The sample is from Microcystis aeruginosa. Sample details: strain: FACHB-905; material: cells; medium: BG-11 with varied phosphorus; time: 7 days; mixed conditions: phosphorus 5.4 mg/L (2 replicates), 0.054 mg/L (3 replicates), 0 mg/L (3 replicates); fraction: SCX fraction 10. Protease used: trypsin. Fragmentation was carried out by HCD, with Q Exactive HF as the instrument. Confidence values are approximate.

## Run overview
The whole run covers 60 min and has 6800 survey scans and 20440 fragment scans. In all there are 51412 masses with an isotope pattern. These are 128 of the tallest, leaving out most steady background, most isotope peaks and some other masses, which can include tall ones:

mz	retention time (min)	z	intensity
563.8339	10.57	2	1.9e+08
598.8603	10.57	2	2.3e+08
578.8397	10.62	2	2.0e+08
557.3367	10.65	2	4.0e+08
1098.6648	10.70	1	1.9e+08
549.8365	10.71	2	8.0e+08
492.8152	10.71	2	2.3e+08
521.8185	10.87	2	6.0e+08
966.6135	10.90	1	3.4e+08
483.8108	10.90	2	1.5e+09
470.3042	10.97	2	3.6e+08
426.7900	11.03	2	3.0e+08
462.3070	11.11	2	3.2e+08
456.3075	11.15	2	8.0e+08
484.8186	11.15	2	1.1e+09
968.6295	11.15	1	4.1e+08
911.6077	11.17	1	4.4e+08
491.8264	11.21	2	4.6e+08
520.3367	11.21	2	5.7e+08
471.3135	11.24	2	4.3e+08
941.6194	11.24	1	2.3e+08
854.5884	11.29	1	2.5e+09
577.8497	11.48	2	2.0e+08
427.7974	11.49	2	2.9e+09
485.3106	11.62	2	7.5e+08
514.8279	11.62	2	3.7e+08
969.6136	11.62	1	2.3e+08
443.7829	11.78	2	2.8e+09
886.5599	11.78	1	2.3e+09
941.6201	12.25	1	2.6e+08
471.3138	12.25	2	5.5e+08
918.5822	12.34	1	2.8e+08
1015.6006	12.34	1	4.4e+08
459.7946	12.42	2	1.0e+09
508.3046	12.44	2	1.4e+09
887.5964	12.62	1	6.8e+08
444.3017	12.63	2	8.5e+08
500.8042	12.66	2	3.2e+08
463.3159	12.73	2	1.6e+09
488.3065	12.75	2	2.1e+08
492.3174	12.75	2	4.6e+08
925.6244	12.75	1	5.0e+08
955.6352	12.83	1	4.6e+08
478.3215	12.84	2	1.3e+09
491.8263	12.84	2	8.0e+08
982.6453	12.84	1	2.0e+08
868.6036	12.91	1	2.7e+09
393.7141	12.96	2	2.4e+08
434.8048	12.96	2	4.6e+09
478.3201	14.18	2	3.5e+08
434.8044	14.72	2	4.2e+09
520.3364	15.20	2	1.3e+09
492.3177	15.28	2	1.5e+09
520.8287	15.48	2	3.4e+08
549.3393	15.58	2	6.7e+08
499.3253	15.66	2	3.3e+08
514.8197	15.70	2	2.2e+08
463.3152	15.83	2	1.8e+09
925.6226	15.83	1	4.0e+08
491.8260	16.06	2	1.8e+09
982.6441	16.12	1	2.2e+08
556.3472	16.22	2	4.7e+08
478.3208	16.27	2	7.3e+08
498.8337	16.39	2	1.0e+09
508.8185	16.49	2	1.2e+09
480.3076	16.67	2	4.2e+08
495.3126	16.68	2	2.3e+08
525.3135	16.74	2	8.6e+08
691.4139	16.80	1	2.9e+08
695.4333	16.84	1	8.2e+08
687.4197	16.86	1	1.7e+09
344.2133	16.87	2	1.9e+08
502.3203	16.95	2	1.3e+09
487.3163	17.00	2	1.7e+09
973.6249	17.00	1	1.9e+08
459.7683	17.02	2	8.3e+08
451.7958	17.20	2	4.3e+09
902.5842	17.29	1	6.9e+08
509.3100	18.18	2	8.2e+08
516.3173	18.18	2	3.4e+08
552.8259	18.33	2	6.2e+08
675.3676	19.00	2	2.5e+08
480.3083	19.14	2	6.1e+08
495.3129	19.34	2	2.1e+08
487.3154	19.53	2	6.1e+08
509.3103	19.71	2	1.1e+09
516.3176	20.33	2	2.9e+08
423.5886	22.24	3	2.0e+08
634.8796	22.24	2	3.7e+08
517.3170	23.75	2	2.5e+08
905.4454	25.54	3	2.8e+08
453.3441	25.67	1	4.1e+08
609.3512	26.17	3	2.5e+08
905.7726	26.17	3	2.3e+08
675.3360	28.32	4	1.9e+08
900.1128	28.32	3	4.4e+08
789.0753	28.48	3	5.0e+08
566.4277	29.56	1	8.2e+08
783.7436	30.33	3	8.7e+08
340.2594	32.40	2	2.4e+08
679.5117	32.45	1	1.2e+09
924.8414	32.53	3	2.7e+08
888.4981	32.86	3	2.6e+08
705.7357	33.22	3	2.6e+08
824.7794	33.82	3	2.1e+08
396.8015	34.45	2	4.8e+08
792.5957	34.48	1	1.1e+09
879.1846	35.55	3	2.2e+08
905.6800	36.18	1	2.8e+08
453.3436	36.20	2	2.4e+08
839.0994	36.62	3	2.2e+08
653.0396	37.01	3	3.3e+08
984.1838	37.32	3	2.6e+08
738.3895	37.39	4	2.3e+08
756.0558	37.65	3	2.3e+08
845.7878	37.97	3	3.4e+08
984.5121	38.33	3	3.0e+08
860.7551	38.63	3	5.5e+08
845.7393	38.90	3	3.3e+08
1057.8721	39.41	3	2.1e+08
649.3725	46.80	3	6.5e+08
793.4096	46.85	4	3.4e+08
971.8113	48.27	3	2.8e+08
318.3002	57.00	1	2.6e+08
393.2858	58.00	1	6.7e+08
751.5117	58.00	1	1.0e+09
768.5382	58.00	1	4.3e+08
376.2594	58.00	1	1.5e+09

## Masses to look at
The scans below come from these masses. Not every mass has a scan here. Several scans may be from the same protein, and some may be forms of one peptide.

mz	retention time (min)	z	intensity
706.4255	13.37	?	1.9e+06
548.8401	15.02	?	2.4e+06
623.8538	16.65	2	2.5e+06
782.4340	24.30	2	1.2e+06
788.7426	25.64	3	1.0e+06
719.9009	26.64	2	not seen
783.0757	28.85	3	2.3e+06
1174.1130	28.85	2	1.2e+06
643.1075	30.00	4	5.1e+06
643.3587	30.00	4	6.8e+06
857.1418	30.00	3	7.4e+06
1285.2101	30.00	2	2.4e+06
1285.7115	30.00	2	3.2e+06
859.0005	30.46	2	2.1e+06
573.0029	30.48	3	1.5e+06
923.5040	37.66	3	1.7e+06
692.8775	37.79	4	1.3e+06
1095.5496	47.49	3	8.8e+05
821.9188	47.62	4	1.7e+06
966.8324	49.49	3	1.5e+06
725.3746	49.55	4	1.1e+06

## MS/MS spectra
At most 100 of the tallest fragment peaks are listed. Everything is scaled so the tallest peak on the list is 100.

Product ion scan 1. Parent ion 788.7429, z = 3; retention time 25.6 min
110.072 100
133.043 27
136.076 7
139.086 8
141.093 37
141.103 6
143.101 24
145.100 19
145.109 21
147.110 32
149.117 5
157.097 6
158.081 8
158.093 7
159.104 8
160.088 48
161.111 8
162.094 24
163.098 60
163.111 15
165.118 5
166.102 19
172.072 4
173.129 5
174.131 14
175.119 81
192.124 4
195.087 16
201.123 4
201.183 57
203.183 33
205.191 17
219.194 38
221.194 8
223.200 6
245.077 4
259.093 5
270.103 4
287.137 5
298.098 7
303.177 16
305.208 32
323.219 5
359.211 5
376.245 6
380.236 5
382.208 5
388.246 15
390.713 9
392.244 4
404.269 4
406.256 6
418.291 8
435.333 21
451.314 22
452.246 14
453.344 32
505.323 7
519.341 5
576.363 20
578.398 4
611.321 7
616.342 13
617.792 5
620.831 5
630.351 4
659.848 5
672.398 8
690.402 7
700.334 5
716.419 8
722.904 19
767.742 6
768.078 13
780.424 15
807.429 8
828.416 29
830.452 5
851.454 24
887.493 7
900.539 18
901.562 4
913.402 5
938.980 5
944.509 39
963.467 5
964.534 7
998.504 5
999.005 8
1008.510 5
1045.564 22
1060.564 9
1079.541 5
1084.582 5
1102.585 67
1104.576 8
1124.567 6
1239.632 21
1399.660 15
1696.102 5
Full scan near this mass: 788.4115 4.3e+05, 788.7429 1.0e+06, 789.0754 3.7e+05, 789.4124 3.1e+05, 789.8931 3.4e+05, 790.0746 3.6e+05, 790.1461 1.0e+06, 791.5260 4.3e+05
Putative IDs:
1. [+304.2054]-TLGM[+15.9949]GAIC[+57.0215]HGTGGGTAIAIER via the M+1 peak (prob. 0.99)
Annotation: {"110.072": "immonium H", "133.043": "immonium C(cam)", "158.093": "y1-NH3+", "172.072": "int(GGG)", "175.119": "y1+", "287.137": "y2-NH3+", "305.208": "whole tag", "406.256": "b1+", "519.341": "b2+", "576.363": "b3+", "611.321": "y13-H2O++", "672.398": "y6+", "700.334": "y14++", "716.419": "b5-CH4SO+", "780.424": "b5+", "830.452": "y8+", "851.454": "b6+", "887.493": "y9+", "900.539": "b7-CH4SO+", "944.509": "y10+", "964.534": "b7+", "1045.564": "y11+", "1060.564": "b8-CH4SO+", "1084.582": "y12-H2O+", "1102.585": "y12+", "1124.567": "b8+", "1239.632": "y13+", "1399.660": "y14+"}

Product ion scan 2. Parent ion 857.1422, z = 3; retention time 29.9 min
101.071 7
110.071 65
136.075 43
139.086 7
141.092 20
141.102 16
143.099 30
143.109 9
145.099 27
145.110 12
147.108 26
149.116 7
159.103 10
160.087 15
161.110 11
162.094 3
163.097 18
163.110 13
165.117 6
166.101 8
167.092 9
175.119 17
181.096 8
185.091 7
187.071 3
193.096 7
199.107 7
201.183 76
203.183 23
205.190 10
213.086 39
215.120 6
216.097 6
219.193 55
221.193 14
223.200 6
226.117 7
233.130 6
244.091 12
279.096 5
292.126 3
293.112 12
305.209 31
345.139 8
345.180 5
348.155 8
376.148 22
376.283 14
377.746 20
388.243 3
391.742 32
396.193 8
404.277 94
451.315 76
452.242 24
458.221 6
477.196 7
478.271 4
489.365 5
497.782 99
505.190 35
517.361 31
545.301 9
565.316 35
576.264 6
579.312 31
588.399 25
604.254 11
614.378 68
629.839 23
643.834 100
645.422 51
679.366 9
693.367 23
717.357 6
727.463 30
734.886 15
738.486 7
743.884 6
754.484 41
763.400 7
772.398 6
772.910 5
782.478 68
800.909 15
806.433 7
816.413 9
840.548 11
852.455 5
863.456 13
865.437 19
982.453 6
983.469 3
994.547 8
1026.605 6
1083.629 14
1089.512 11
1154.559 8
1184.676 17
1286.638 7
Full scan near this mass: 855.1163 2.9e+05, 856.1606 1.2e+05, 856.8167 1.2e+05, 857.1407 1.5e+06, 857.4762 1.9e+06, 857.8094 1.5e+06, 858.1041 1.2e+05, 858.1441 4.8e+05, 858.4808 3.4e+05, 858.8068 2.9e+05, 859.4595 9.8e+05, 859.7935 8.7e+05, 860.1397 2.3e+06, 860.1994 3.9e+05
Putative IDs:
1. [+304.2054]-VIAGHPDYEVTGGEIIYK[+304.2054] (prob. 0.99)
Annotation: {"110.071": "immonium H", "136.075": "immonium Y", "185.091": "int(PD-CO)", "187.071": "int(GE)", "213.086": "int(PD)", "216.097": "int(TGG)", "244.091": "int(GGE)", "279.096": "int(DY)", "293.112": "int(YE)", "305.209": "whole tag", "345.139": "int(TGGE)", "376.148": "int(PDY)", "376.283": "a1+", "391.742": "b5++", "404.277": "b1+", "451.315": "y1+", "489.365": "a2+", "497.782": "b7++", "505.190": "int(PDYE)", "517.361": "b2+", "579.312": "b8++", "588.399": "b3+", "604.254": "int(PDYEV)", "614.378": "y2+", "643.834": "b9++", "645.422": "b4+", "693.367": "b10++", "727.463": "y3+", "734.886": "b11-H2O++", "743.884": "b11++", "754.484": "a5+", "763.400": "b12-H2O++", "772.398": "b12++", "782.478": "b5+", "800.909": "b13++", "840.548": "y4+", "865.437": "b14++", "994.547": "b7+", "1026.605": "y6+", "1083.629": "y7+", "1184.676": "y8+"}

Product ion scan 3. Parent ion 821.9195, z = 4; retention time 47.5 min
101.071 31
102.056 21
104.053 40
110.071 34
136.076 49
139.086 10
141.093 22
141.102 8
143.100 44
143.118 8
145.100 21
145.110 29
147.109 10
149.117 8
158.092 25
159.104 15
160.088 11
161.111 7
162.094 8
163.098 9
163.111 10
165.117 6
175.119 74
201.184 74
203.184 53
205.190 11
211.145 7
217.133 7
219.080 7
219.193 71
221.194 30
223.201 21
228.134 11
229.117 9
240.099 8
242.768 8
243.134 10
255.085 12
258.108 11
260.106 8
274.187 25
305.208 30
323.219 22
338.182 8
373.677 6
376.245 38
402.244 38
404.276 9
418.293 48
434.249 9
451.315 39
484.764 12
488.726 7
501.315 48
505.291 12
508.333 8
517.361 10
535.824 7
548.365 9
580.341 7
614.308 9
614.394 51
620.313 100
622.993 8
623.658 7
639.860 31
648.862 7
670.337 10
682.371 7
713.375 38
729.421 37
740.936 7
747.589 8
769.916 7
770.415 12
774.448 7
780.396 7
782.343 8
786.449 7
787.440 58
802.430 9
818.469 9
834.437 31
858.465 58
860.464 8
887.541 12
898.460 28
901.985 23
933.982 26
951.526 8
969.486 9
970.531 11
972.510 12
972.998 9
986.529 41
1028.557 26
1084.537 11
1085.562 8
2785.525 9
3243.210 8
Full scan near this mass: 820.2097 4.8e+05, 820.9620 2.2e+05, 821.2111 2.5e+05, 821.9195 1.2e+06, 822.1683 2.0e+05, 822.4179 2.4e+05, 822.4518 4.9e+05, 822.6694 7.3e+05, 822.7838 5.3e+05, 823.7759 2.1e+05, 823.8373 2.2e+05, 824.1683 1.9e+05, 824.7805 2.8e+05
Putative IDs:
1. [+304.2054]-AEDPEK[+304.2054]M[+15.9949]LEQAVSDMQEDLVQVR (prob. 0.99)
Annotation: {"101.071": "immonium Q", "102.056": "immonium E", "104.053": "immonium M", "158.092": "y1-NH3+", "175.119": "y1+", "274.187": "y2+", "376.245": "b1+", "402.244": "y3+", "484.764": "y8-H2O++", "501.315": "y4+", "505.291": "b2+", "614.394": "y5+", "620.313": "b3+", "639.860": "b6++", "713.375": "b7++", "729.421": "y6+", "769.916": "b8++", "770.415": "b8++ isotope", "834.437": "b9++", "858.465": "y7+", "898.460": "b10++", "933.982": "b11++", "969.486": "y8-NH3+", "986.529": "y8+", "1084.537": "b14++"}

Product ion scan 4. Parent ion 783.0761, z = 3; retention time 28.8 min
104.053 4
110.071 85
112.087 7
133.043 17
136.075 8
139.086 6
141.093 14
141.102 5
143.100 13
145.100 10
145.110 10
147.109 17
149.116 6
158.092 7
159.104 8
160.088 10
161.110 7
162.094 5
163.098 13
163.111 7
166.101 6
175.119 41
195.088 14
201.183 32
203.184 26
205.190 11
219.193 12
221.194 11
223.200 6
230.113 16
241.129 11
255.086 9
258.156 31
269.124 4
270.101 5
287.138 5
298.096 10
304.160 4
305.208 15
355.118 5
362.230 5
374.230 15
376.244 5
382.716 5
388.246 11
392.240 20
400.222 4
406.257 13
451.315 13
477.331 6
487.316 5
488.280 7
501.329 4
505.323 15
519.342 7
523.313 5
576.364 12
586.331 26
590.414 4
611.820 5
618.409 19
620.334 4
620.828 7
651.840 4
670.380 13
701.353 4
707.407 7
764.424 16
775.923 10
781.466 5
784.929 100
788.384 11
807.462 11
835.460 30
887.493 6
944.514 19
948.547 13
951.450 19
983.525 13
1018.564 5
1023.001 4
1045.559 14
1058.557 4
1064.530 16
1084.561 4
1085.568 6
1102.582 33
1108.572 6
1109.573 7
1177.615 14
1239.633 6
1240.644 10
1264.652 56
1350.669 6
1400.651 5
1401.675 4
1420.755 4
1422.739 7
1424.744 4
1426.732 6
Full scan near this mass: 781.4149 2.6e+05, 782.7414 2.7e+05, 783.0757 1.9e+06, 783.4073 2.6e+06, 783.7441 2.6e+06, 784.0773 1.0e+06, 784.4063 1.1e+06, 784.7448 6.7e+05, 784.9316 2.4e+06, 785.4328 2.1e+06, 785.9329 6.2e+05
Putative IDs:
1. [+304.2054]-TLGMGAIC[+57.0215]HGTGGGTAIAIER (prob. 0.99)
Annotation: {"104.053": "immonium M", "110.071": "immonium H", "112.087": "immonium R-NH3", "133.043": "immonium C(cam)", "158.092": "y1-NH3+", "175.119": "y1+", "230.113": "int(GTA)", "287.138": "y2-NH3+", "304.160": "y2+", "355.118": "int(C[+57.0215]HG)", "400.222": "y3-NH3+", "406.257": "b1+", "488.280": "y4+", "501.329": "b2-H2O+", "519.342": "b2+", "576.364": "b3+", "651.840": "b10++", "707.407": "b4+", "764.424": "b5+", "807.462": "a6+", "835.460": "b6+", "887.493": "y9+", "944.514": "y10+", "948.547": "b7+", "1045.559": "y11+", "1084.561": "y12-H2O+", "1085.568": "y12-NH3+", "1102.582": "y12+", "1108.572": "b8+", "1109.573": "b8+ isotope", "1239.633": "y13+"}

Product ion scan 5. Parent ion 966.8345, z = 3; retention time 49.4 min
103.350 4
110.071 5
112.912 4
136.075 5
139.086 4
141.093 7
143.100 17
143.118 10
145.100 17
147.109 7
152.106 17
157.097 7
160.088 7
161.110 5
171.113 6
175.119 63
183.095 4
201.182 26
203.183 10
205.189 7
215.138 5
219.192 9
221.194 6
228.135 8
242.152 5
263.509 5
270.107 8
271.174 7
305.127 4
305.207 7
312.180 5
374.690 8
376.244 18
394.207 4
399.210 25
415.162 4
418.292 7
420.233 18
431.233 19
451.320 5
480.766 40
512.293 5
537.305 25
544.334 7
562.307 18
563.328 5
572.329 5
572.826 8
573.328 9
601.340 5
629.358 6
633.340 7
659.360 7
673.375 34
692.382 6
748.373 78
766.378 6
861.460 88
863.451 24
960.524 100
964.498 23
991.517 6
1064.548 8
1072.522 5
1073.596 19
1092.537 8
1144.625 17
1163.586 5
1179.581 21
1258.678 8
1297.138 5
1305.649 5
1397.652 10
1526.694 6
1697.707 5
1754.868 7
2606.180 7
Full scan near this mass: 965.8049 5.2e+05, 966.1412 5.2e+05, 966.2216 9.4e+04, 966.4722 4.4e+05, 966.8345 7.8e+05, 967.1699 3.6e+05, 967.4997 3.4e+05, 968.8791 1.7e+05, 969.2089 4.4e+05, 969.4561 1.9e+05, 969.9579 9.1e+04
Putative IDs:
1. [+304.2054]-AGEADLVLAGGIESMSQTGFFLSHR via the M+1 peak (prob. 0.99)
Annotation: {"110.071": "immonium H", "143.118": "int(GI-CO)", "171.113": "int(GI)", "175.119": "y1+", "228.135": "int(GGI)", "312.180": "y2+", "376.244": "b1+", "399.210": "y3+", "512.293": "y4+", "562.307": "b3+", "633.340": "b4+", "659.360": "y5+", "748.373": "b5+", "861.460": "b6+", "863.451": "y7+", "960.524": "b7+", "964.498": "y8+", "1073.596": "b8+", "1092.537": "y9+", "1144.625": "b9+", "1179.581": "y10+", "1258.678": "b11+", "1397.652": "y12+", "1526.694": "y13+"}

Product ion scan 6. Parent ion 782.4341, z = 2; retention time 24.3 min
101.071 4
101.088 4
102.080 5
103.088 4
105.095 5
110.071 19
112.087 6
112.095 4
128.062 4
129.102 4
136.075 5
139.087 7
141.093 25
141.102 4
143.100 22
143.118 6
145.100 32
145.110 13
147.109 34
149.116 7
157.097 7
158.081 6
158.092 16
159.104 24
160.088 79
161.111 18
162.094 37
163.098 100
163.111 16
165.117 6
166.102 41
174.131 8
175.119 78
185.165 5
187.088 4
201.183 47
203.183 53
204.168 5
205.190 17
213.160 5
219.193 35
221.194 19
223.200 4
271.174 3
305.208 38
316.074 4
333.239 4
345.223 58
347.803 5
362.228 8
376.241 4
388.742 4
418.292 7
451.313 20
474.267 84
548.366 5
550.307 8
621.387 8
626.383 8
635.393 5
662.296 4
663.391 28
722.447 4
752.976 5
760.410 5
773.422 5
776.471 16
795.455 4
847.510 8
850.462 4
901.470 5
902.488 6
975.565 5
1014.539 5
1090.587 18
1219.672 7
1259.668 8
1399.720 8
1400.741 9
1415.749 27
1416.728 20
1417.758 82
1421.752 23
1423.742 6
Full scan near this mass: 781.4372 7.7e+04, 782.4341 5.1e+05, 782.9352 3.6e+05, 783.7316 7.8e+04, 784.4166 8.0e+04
Putative IDs:
1. [+304.2054]-GSTIIAQDEGIR (prob. 0.99)
Annotation: {"101.071": "immonium Q", "158.092": "y1-NH3+", "175.119": "y1+", "271.174": "y2-NH3+", "305.208": "whole tag", "345.223": "y3+", "362.228": "b1+", "474.267": "y4+", "550.307": "b3+", "635.393": "a4+", "663.391": "b4+", "773.422": "p-H2O++", "776.471": "b5+", "847.510": "b6+", "901.470": "y8+", "975.565": "b7+", "1014.539": "y9+", "1090.587": "b8+"}

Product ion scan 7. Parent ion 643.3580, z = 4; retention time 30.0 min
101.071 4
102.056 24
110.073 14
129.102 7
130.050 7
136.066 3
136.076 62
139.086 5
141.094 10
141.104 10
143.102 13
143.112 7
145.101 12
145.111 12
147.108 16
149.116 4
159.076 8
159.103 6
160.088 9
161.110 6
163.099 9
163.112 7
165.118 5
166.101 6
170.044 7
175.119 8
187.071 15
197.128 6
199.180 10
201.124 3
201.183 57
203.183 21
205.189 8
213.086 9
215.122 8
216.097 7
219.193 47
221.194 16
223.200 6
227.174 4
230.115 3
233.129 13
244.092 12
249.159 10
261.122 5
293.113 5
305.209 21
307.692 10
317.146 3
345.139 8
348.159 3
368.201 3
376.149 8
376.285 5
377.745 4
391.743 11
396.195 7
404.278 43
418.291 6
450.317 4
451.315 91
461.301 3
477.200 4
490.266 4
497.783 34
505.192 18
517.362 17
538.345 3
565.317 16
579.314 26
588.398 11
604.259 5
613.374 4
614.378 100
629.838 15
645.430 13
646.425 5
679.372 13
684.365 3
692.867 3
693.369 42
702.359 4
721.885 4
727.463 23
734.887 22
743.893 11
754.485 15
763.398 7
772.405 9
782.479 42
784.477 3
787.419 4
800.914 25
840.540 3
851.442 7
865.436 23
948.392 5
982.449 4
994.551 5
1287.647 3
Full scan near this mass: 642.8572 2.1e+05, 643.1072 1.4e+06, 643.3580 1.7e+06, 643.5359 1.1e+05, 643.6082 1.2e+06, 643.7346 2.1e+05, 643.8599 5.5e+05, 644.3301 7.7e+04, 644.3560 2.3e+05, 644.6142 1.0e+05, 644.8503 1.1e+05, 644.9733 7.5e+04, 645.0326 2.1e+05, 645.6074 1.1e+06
Putative IDs:
1. [+304.2054]-VIAGHPDYEVTGGEIIYK[+304.2054] via the M+1 peak (prob. 0.99)
Annotation: {"110.073": "immonium H", "136.076": "immonium Y", "159.076": "int(TG)", "187.071": "int(GE)", "199.180": "int(II-CO)", "201.124": "int(VT)", "213.086": "int(PD)", "216.097": "int(TGG)", "227.174": "int(II)", "244.092": "int(GGE)", "293.113": "int(YE)", "305.209": "whole tag", "307.692": "y2++", "345.139": "int(TGGE)", "376.149": "int(PDY)", "376.285": "a1+", "391.743": "b5++", "404.278": "b1+", "451.315": "y1+", "497.783": "b7++", "505.192": "int(PDYE)", "517.362": "b2+", "579.314": "b8++", "588.398": "b3+", "604.259": "int(PDYEV)", "614.378": "y2+", "684.365": "b10-H2O++", "693.369": "b10++", "727.463": "y3+", "734.887": "b11-H2O++", "743.893": "b11++", "754.485": "a5+", "763.398": "b12-H2O++", "772.405": "b12++", "782.479": "b5+", "800.914": "b13++", "840.540": "y4+", "865.436": "b14++", "994.551": "b7+"}

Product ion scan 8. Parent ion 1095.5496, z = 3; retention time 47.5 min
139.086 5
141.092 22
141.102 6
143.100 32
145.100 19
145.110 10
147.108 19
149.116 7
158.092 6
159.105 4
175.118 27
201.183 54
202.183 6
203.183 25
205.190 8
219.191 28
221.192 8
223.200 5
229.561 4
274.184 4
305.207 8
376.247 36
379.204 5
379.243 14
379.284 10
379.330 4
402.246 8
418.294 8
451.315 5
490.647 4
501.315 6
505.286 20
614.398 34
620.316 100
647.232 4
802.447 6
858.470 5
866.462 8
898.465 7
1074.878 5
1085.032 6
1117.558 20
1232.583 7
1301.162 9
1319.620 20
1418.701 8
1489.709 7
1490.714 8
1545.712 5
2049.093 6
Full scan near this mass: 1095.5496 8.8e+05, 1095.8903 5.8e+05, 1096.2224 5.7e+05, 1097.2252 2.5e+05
The same neutral mass as scan 3, in a different charge state and at about the same time. The peaks in common include that scan's b3+, b10++, y1+, y2+, y3+, y4+, y5+ and y7+.
Putative IDs:
1. [+304.2054]-AEDPEK[+304.2054]M[+15.9949]LEQAVSDMQEDLVQVR (prob. 0.99)
Annotation: {"158.092": "y1-NH3+", "175.118": "y1+", "274.184": "y2+", "376.247": "b1+", "402.246": "y3+", "501.315": "y4+", "505.286": "b2+", "614.398": "y5+", "620.316": "b3+", "858.470": "y7+", "898.465": "b10++", "1117.558": "y9+", "1232.583": "y10+", "1319.620": "y11+", "1418.701": "y12+", "1489.709": "y13+", "1490.714": "y13+ isotope"}

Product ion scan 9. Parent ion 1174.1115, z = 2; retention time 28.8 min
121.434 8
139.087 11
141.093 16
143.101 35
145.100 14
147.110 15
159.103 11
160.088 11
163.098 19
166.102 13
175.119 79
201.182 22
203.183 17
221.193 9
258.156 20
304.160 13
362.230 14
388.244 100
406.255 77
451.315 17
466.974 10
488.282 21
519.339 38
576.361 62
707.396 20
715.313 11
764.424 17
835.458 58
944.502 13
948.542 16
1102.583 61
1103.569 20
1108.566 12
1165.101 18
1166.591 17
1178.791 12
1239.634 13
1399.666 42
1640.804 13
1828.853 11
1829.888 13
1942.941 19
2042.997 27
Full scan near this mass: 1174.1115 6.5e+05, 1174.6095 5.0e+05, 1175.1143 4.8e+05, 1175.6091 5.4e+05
The same neutral mass as scan 4, at another charge and at about the same time. The peaks in common include that scan's b7+, b8+, y1+, y2+, y4+, y10+, y12+ and y13+.
Putative IDs:
1. [+304.2054]-TLGMGAIC[+57.0215]HGTGGGTAIAIER (prob. 0.99)
Annotation: {"175.119": "y1+", "304.160": "y2+", "406.255": "b1+", "488.282": "y4+", "519.339": "b2+", "576.361": "b3+", "707.396": "b4+", "764.424": "b5+", "835.458": "b6+", "944.502": "y10+", "948.542": "b7+", "1102.583": "y12+", "1108.566": "b8+", "1165.101": "p-H2O++", "1239.634": "y13+", "1399.666": "y14+", "1640.804": "y17+", "1828.853": "y19+"}

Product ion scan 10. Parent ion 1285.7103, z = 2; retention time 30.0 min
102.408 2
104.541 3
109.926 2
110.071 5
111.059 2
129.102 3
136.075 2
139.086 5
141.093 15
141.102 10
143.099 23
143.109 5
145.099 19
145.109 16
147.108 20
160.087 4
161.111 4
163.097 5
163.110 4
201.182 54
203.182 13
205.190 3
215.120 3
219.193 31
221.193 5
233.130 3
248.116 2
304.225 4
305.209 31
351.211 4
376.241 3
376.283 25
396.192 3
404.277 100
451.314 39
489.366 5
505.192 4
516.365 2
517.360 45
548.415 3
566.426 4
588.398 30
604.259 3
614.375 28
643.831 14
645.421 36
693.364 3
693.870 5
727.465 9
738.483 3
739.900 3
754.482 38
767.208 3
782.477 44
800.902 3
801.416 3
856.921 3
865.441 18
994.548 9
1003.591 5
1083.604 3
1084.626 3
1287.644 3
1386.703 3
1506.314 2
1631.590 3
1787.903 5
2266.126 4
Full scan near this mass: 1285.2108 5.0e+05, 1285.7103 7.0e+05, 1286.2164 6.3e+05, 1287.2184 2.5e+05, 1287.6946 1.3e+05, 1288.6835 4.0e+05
Putative IDs:
1. [+304.2054]-VIAGHPDYEVTGGEIIYK[+304.2054] via the M+1 peak (prob. 0.99)
Annotation: {"110.071": "immonium H", "136.075": "immonium Y", "305.209": "whole tag", "376.283": "a1+", "404.277": "b1+", "451.314": "y1+", "489.366": "a2+", "517.360": "b2+", "588.398": "b3+", "604.259": "int(PDYEV)", "614.375": "y2+", "643.831": "b9++", "645.421": "b4+", "693.364": "b10++", "693.870": "b10++ isotope", "727.465": "y3+", "754.482": "a5+", "782.477": "b5+", "800.902": "b13++", "865.441": "b14++", "994.548": "b7+", "1787.903": "y13+"}

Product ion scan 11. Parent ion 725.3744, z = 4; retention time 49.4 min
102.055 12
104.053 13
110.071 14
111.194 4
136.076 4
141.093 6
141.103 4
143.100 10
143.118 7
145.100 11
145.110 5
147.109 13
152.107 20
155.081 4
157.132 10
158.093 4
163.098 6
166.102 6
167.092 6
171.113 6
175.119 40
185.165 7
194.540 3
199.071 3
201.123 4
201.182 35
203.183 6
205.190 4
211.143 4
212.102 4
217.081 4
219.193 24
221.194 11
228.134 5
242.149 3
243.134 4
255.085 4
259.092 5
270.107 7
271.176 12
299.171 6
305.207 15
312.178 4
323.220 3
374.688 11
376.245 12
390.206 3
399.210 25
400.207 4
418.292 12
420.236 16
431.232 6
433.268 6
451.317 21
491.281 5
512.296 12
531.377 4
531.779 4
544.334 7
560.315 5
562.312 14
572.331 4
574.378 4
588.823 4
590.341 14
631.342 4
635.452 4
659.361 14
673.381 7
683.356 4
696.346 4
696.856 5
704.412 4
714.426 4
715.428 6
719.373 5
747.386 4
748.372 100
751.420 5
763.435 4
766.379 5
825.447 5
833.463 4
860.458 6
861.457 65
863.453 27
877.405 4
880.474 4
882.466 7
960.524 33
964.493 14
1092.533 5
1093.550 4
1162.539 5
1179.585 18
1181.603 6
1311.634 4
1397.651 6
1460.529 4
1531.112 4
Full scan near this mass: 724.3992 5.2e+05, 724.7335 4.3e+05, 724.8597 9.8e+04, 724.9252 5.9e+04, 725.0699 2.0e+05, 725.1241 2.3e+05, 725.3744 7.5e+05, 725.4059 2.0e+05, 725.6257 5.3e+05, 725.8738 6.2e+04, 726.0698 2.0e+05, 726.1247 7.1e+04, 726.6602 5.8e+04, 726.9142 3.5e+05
Putative IDs:
1. [+304.2054]-AGEADLVLAGGIESMSQTGFFLSHR via the M+1 peak (prob. 0.99)
Annotation: {"102.055": "immonium E", "104.053": "immonium M", "110.071": "immonium H", "143.118": "int(GI-CO)", "158.093": "y1-NH3+", "171.113": "int(GI)", "175.119": "y1+", "199.071": "int(ES-H2O)", "201.123": "int(LS)", "217.081": "int(ES)", "228.134": "int(GGI)", "242.149": "int(LAG)", "243.134": "int(IE)", "299.171": "int(LAGG)", "312.178": "y2+", "376.245": "b1+", "399.210": "y3+", "433.268": "b2+", "512.296": "y4+", "562.312": "b3+", "659.361": "y5+", "748.372": "b5+", "833.463": "a6+", "861.457": "b6+", "863.453": "y7+", "877.405": "y16++", "960.524": "b7+", "964.493": "y8+", "1092.533": "y9+", "1162.539": "y10-NH3+", "1179.585": "y10+", "1397.651": "y12+"}

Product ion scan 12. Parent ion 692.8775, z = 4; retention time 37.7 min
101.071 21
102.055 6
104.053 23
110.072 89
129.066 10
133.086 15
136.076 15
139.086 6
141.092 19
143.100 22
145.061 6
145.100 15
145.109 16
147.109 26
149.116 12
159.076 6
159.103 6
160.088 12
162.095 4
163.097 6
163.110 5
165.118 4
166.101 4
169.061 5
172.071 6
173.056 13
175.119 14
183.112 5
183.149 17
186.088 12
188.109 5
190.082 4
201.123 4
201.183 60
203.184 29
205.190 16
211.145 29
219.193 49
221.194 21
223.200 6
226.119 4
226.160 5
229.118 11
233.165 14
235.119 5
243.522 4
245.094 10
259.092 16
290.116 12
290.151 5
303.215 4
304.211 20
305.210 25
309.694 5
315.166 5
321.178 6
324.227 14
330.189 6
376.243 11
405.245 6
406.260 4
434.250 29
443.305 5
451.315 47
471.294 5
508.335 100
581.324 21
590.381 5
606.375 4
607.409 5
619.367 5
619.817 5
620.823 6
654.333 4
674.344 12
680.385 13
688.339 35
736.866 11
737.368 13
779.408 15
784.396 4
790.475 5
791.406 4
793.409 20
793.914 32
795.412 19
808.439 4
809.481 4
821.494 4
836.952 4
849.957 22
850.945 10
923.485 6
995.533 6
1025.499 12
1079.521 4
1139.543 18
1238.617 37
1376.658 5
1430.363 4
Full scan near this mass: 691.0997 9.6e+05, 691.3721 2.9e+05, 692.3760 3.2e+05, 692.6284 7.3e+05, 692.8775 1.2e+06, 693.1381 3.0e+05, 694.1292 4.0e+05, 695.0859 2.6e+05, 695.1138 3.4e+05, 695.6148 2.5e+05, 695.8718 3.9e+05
Putative IDs:
1. [+304.2054]-EFVDTENVHPLLFLDGQGK[+304.2054] via the M+2 peak (prob. 0.99)
Annotation: {"101.071": "immonium Q", "102.055": "immonium E", "110.072": "immonium H", "226.160": "y1++", "305.210": "whole tag", "324.227": "int(PLL)", "406.260": "a1+", "434.250": "b1+", "451.315": "y1+", "471.294": "int(PLLF)", "508.335": "y2+", "581.324": "b2+", "619.367": "y3-NH3+", "680.385": "b3+", "688.339": "b9++", "736.866": "b10++", "737.368": "b10++ isotope", "784.396": "b11-H2O++", "791.406": "y5-NH3+", "793.409": "b11++", "793.914": "b11++ isotope", "795.412": "b4+", "808.439": "y5+", "849.957": "b12++", "923.485": "b13++", "1025.499": "b6+", "1139.543": "b7+", "1238.617": "b8+"}

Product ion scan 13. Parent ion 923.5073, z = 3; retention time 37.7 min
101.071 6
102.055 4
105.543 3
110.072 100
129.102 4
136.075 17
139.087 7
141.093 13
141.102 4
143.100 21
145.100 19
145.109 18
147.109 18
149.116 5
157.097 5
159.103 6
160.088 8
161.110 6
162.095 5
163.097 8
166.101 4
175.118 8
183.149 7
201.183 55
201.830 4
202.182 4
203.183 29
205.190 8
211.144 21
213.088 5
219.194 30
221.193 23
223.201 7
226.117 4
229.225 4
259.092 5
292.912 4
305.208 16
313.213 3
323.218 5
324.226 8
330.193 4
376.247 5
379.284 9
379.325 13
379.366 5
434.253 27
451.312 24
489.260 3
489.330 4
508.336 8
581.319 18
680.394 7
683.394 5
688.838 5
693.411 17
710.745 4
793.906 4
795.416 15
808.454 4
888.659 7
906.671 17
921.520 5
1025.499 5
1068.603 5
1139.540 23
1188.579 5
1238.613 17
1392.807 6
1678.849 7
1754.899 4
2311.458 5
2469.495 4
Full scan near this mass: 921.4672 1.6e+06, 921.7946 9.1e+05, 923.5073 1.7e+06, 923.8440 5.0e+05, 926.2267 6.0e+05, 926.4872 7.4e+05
Putative IDs:
1. [+304.2054]-EFVDTENVHPLLFLDGQGK[+304.2054] via the M+2 peak (prob. 0.99)
Annotation: {"101.071": "immonium Q", "102.055": "immonium E", "110.072": "immonium H", "305.208": "whole tag", "324.226": "int(PLL)", "434.253": "b1+", "451.312": "y1+", "508.336": "y2+", "581.319": "b2+", "680.394": "b3+", "693.411": "y4+", "795.416": "b4+", "808.454": "y5+", "921.520": "y6+", "1025.499": "b6+", "1068.603": "y7+", "1139.540": "b7+", "1238.613": "b8+"}

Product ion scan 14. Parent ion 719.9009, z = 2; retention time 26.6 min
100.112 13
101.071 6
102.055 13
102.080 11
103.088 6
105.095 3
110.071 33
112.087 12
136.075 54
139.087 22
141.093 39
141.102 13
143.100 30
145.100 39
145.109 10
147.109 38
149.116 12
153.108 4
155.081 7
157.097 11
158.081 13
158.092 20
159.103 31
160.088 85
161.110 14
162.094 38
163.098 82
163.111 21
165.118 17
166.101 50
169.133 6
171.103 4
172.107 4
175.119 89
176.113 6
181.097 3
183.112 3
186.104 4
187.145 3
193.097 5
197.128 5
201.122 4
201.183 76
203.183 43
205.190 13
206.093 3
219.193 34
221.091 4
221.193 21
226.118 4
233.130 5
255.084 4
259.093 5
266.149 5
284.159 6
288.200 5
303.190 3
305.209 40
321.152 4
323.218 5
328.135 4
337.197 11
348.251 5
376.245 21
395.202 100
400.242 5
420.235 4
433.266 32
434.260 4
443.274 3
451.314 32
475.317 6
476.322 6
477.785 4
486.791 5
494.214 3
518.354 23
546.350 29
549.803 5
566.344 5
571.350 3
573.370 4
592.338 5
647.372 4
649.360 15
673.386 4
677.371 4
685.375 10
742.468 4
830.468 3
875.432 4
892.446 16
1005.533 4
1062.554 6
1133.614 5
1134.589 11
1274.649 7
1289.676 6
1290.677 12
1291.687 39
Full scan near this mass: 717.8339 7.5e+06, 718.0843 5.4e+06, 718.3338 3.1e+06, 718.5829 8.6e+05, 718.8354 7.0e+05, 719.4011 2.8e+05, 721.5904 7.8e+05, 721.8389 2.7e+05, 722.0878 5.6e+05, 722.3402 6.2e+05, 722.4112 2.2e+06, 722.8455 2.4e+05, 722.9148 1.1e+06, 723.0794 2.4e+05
Putative IDs:
1. [+304.2054]-AGIPVSVDGYR via the M+1 peak (prob. 0.99)
Annotation: {"112.087": "immonium R-NH3", "136.075": "immonium Y", "158.092": "y1-NH3+", "175.119": "y1+", "266.149": "int(PVS-H2O)", "284.159": "int(PVS)", "305.209": "whole tag", "321.152": "y2-NH3+", "348.251": "a1+", "376.245": "b1+", "395.202": "y3+", "433.266": "b2+", "518.354": "a3+", "546.350": "b3+", "742.468": "b5+", "875.432": "y8-NH3+", "892.446": "y8+", "1005.533": "y9+", "1062.554": "y10+"}

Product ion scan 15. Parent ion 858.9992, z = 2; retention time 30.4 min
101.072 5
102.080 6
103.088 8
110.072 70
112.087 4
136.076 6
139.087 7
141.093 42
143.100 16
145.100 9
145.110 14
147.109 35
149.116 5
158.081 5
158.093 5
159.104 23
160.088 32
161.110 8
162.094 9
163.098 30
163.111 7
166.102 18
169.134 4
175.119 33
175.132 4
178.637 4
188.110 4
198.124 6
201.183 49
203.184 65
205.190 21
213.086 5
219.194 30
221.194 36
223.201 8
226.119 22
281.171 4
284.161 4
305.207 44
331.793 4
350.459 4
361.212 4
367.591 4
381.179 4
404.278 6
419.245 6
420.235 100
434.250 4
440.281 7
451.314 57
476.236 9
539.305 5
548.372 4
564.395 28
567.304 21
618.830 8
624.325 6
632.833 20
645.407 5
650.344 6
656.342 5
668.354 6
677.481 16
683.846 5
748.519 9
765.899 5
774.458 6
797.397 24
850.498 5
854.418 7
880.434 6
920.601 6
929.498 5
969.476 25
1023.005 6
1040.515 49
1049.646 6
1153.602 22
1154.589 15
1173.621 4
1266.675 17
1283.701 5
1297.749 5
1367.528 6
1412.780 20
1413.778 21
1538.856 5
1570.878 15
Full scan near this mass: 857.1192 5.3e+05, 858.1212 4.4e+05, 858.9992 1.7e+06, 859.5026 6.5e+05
Putative IDs:
1. [+304.2054]-DFTETAAILK[+304.2054] (prob. 0.99)
Annotation: {"305.207": "whole tag", "420.235": "b1+", "451.314": "y1+", "539.305": "a2+", "564.395": "y2+", "567.304": "b2+", "650.344": "b3-H2O+", "668.354": "b3+", "677.481": "y3+", "748.519": "y4+", "797.397": "b4+", "850.498": "p-NH3++", "880.434": "b5-H2O+", "920.601": "y6+", "969.476": "b6+", "1040.515": "b7+", "1049.646": "y7+", "1153.602": "b8+", "1266.675": "b9+", "1297.749": "y9+"}

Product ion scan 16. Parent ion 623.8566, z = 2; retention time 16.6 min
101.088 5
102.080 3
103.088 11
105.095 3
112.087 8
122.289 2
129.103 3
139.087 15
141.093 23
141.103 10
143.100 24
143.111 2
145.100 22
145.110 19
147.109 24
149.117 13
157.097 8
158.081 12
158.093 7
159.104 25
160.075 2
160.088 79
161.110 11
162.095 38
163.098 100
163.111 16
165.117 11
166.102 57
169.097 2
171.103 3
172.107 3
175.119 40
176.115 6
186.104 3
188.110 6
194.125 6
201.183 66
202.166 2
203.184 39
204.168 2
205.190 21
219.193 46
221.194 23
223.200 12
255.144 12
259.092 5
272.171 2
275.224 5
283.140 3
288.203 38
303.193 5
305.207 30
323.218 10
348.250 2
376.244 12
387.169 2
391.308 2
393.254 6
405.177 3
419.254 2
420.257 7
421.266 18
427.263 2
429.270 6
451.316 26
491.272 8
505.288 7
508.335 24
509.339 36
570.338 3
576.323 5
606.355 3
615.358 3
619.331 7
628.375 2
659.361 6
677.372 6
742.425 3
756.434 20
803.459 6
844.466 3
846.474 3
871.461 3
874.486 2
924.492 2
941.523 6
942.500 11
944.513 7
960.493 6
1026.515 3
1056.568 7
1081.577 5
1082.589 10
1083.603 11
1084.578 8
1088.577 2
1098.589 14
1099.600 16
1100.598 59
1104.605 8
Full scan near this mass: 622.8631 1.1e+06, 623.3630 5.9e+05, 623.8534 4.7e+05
Putative IDs:
1. [+304.2054]-ADQIAATPR (prob. 0.90)
Annotation: {"112.087": "immonium R-NH3", "158.093": "y1-NH3+", "175.119": "y1+", "255.144": "y2-NH3+", "272.171": "y2+", "348.250": "a1+", "376.244": "b1+", "491.272": "b2+", "619.331": "b3+", "628.375": "y6+", "756.434": "y7+", "803.459": "b5+", "871.461": "y8+", "874.486": "b6+"}

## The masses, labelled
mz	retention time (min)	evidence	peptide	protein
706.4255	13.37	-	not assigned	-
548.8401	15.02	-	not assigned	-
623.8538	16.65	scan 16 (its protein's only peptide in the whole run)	[+304.2054]-ADQIAATPR	Curli production assembly/transport component (B0JU00) (rests on one peptide)
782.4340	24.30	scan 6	[+304.2054]-GSTIIAQDEGIR	phaA
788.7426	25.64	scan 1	[+304.2054]-TLGM[+15.9949]GAIC[+57.0215]HGTGGGTAIAIER via the M+1 peak	phaA
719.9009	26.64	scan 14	[+304.2054]-AGIPVSVDGYR via the M+1 peak	phaA
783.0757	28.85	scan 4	[+304.2054]-TLGMGAIC[+57.0215]HGTGGGTAIAIER	phaA
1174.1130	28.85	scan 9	[+304.2054]-TLGMGAIC[+57.0215]HGTGGGTAIAIER	phaA
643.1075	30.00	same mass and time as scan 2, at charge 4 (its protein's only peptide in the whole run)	[+304.2054]-VIAGHPDYEVTGGEIIYK[+304.2054]	ABC-transporter ATP-binding protein (B0JGC5) (rests on one peptide)
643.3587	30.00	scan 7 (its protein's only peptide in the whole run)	[+304.2054]-VIAGHPDYEVTGGEIIYK[+304.2054] via the M+1 peak	ABC-transporter ATP-binding protein (B0JGC5) (rests on one peptide)
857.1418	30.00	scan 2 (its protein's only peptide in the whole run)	[+304.2054]-VIAGHPDYEVTGGEIIYK[+304.2054]	ABC-transporter ATP-binding protein (B0JGC5) (rests on one peptide)
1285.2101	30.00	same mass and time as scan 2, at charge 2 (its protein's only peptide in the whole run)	[+304.2054]-VIAGHPDYEVTGGEIIYK[+304.2054]	ABC-transporter ATP-binding protein (B0JGC5) (rests on one peptide)
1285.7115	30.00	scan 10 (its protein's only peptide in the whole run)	[+304.2054]-VIAGHPDYEVTGGEIIYK[+304.2054] via the M+1 peak	ABC-transporter ATP-binding protein (B0JGC5) (rests on one peptide)
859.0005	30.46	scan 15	[+304.2054]-DFTETAAILK[+304.2054]	Plasma membrane protein (B0JKG2)
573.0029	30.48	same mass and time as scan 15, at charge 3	[+304.2054]-DFTETAAILK[+304.2054]	Plasma membrane protein (B0JKG2)
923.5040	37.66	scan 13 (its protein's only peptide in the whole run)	[+304.2054]-EFVDTENVHPLLFLDGQGK[+304.2054] via the M+2 peak	DUF4334 domain-containing protein (B0JIV0) (rests on one peptide)
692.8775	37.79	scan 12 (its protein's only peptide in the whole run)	[+304.2054]-EFVDTENVHPLLFLDGQGK[+304.2054] via the M+2 peak	DUF4334 domain-containing protein (B0JIV0) (rests on one peptide)
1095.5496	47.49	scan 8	[+304.2054]-AEDPEK[+304.2054]M[+15.9949]LEQAVSDMQEDLVQVR	Plasma membrane protein (B0JKG2)
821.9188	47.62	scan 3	[+304.2054]-AEDPEK[+304.2054]M[+15.9949]LEQAVSDMQEDLVQVR	Plasma membrane protein (B0JKG2)
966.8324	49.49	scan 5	[+304.2054]-AGEADLVLAGGIESMSQTGFFLSHR via the M+1 peak	phaA
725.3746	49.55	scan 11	[+304.2054]-AGEADLVLAGGIESMSQTGFFLSHR via the M+1 peak	phaA

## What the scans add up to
- Scans 1, 4, 5, 6, 9, 11 and 14: 4 peptides of acetyl-CoA C-acetyltransferase (phaA, B0JWU1). These scans cover residues 97-107, 128-152, 237-248 and 399-419 of its 420 residues.
- Scans 3, 8 and 15: 2 peptides of Plasma membrane protein (MAE_61940, B0JKG2). These scans cover residues 22-44 and 96-105 of its 257 residues.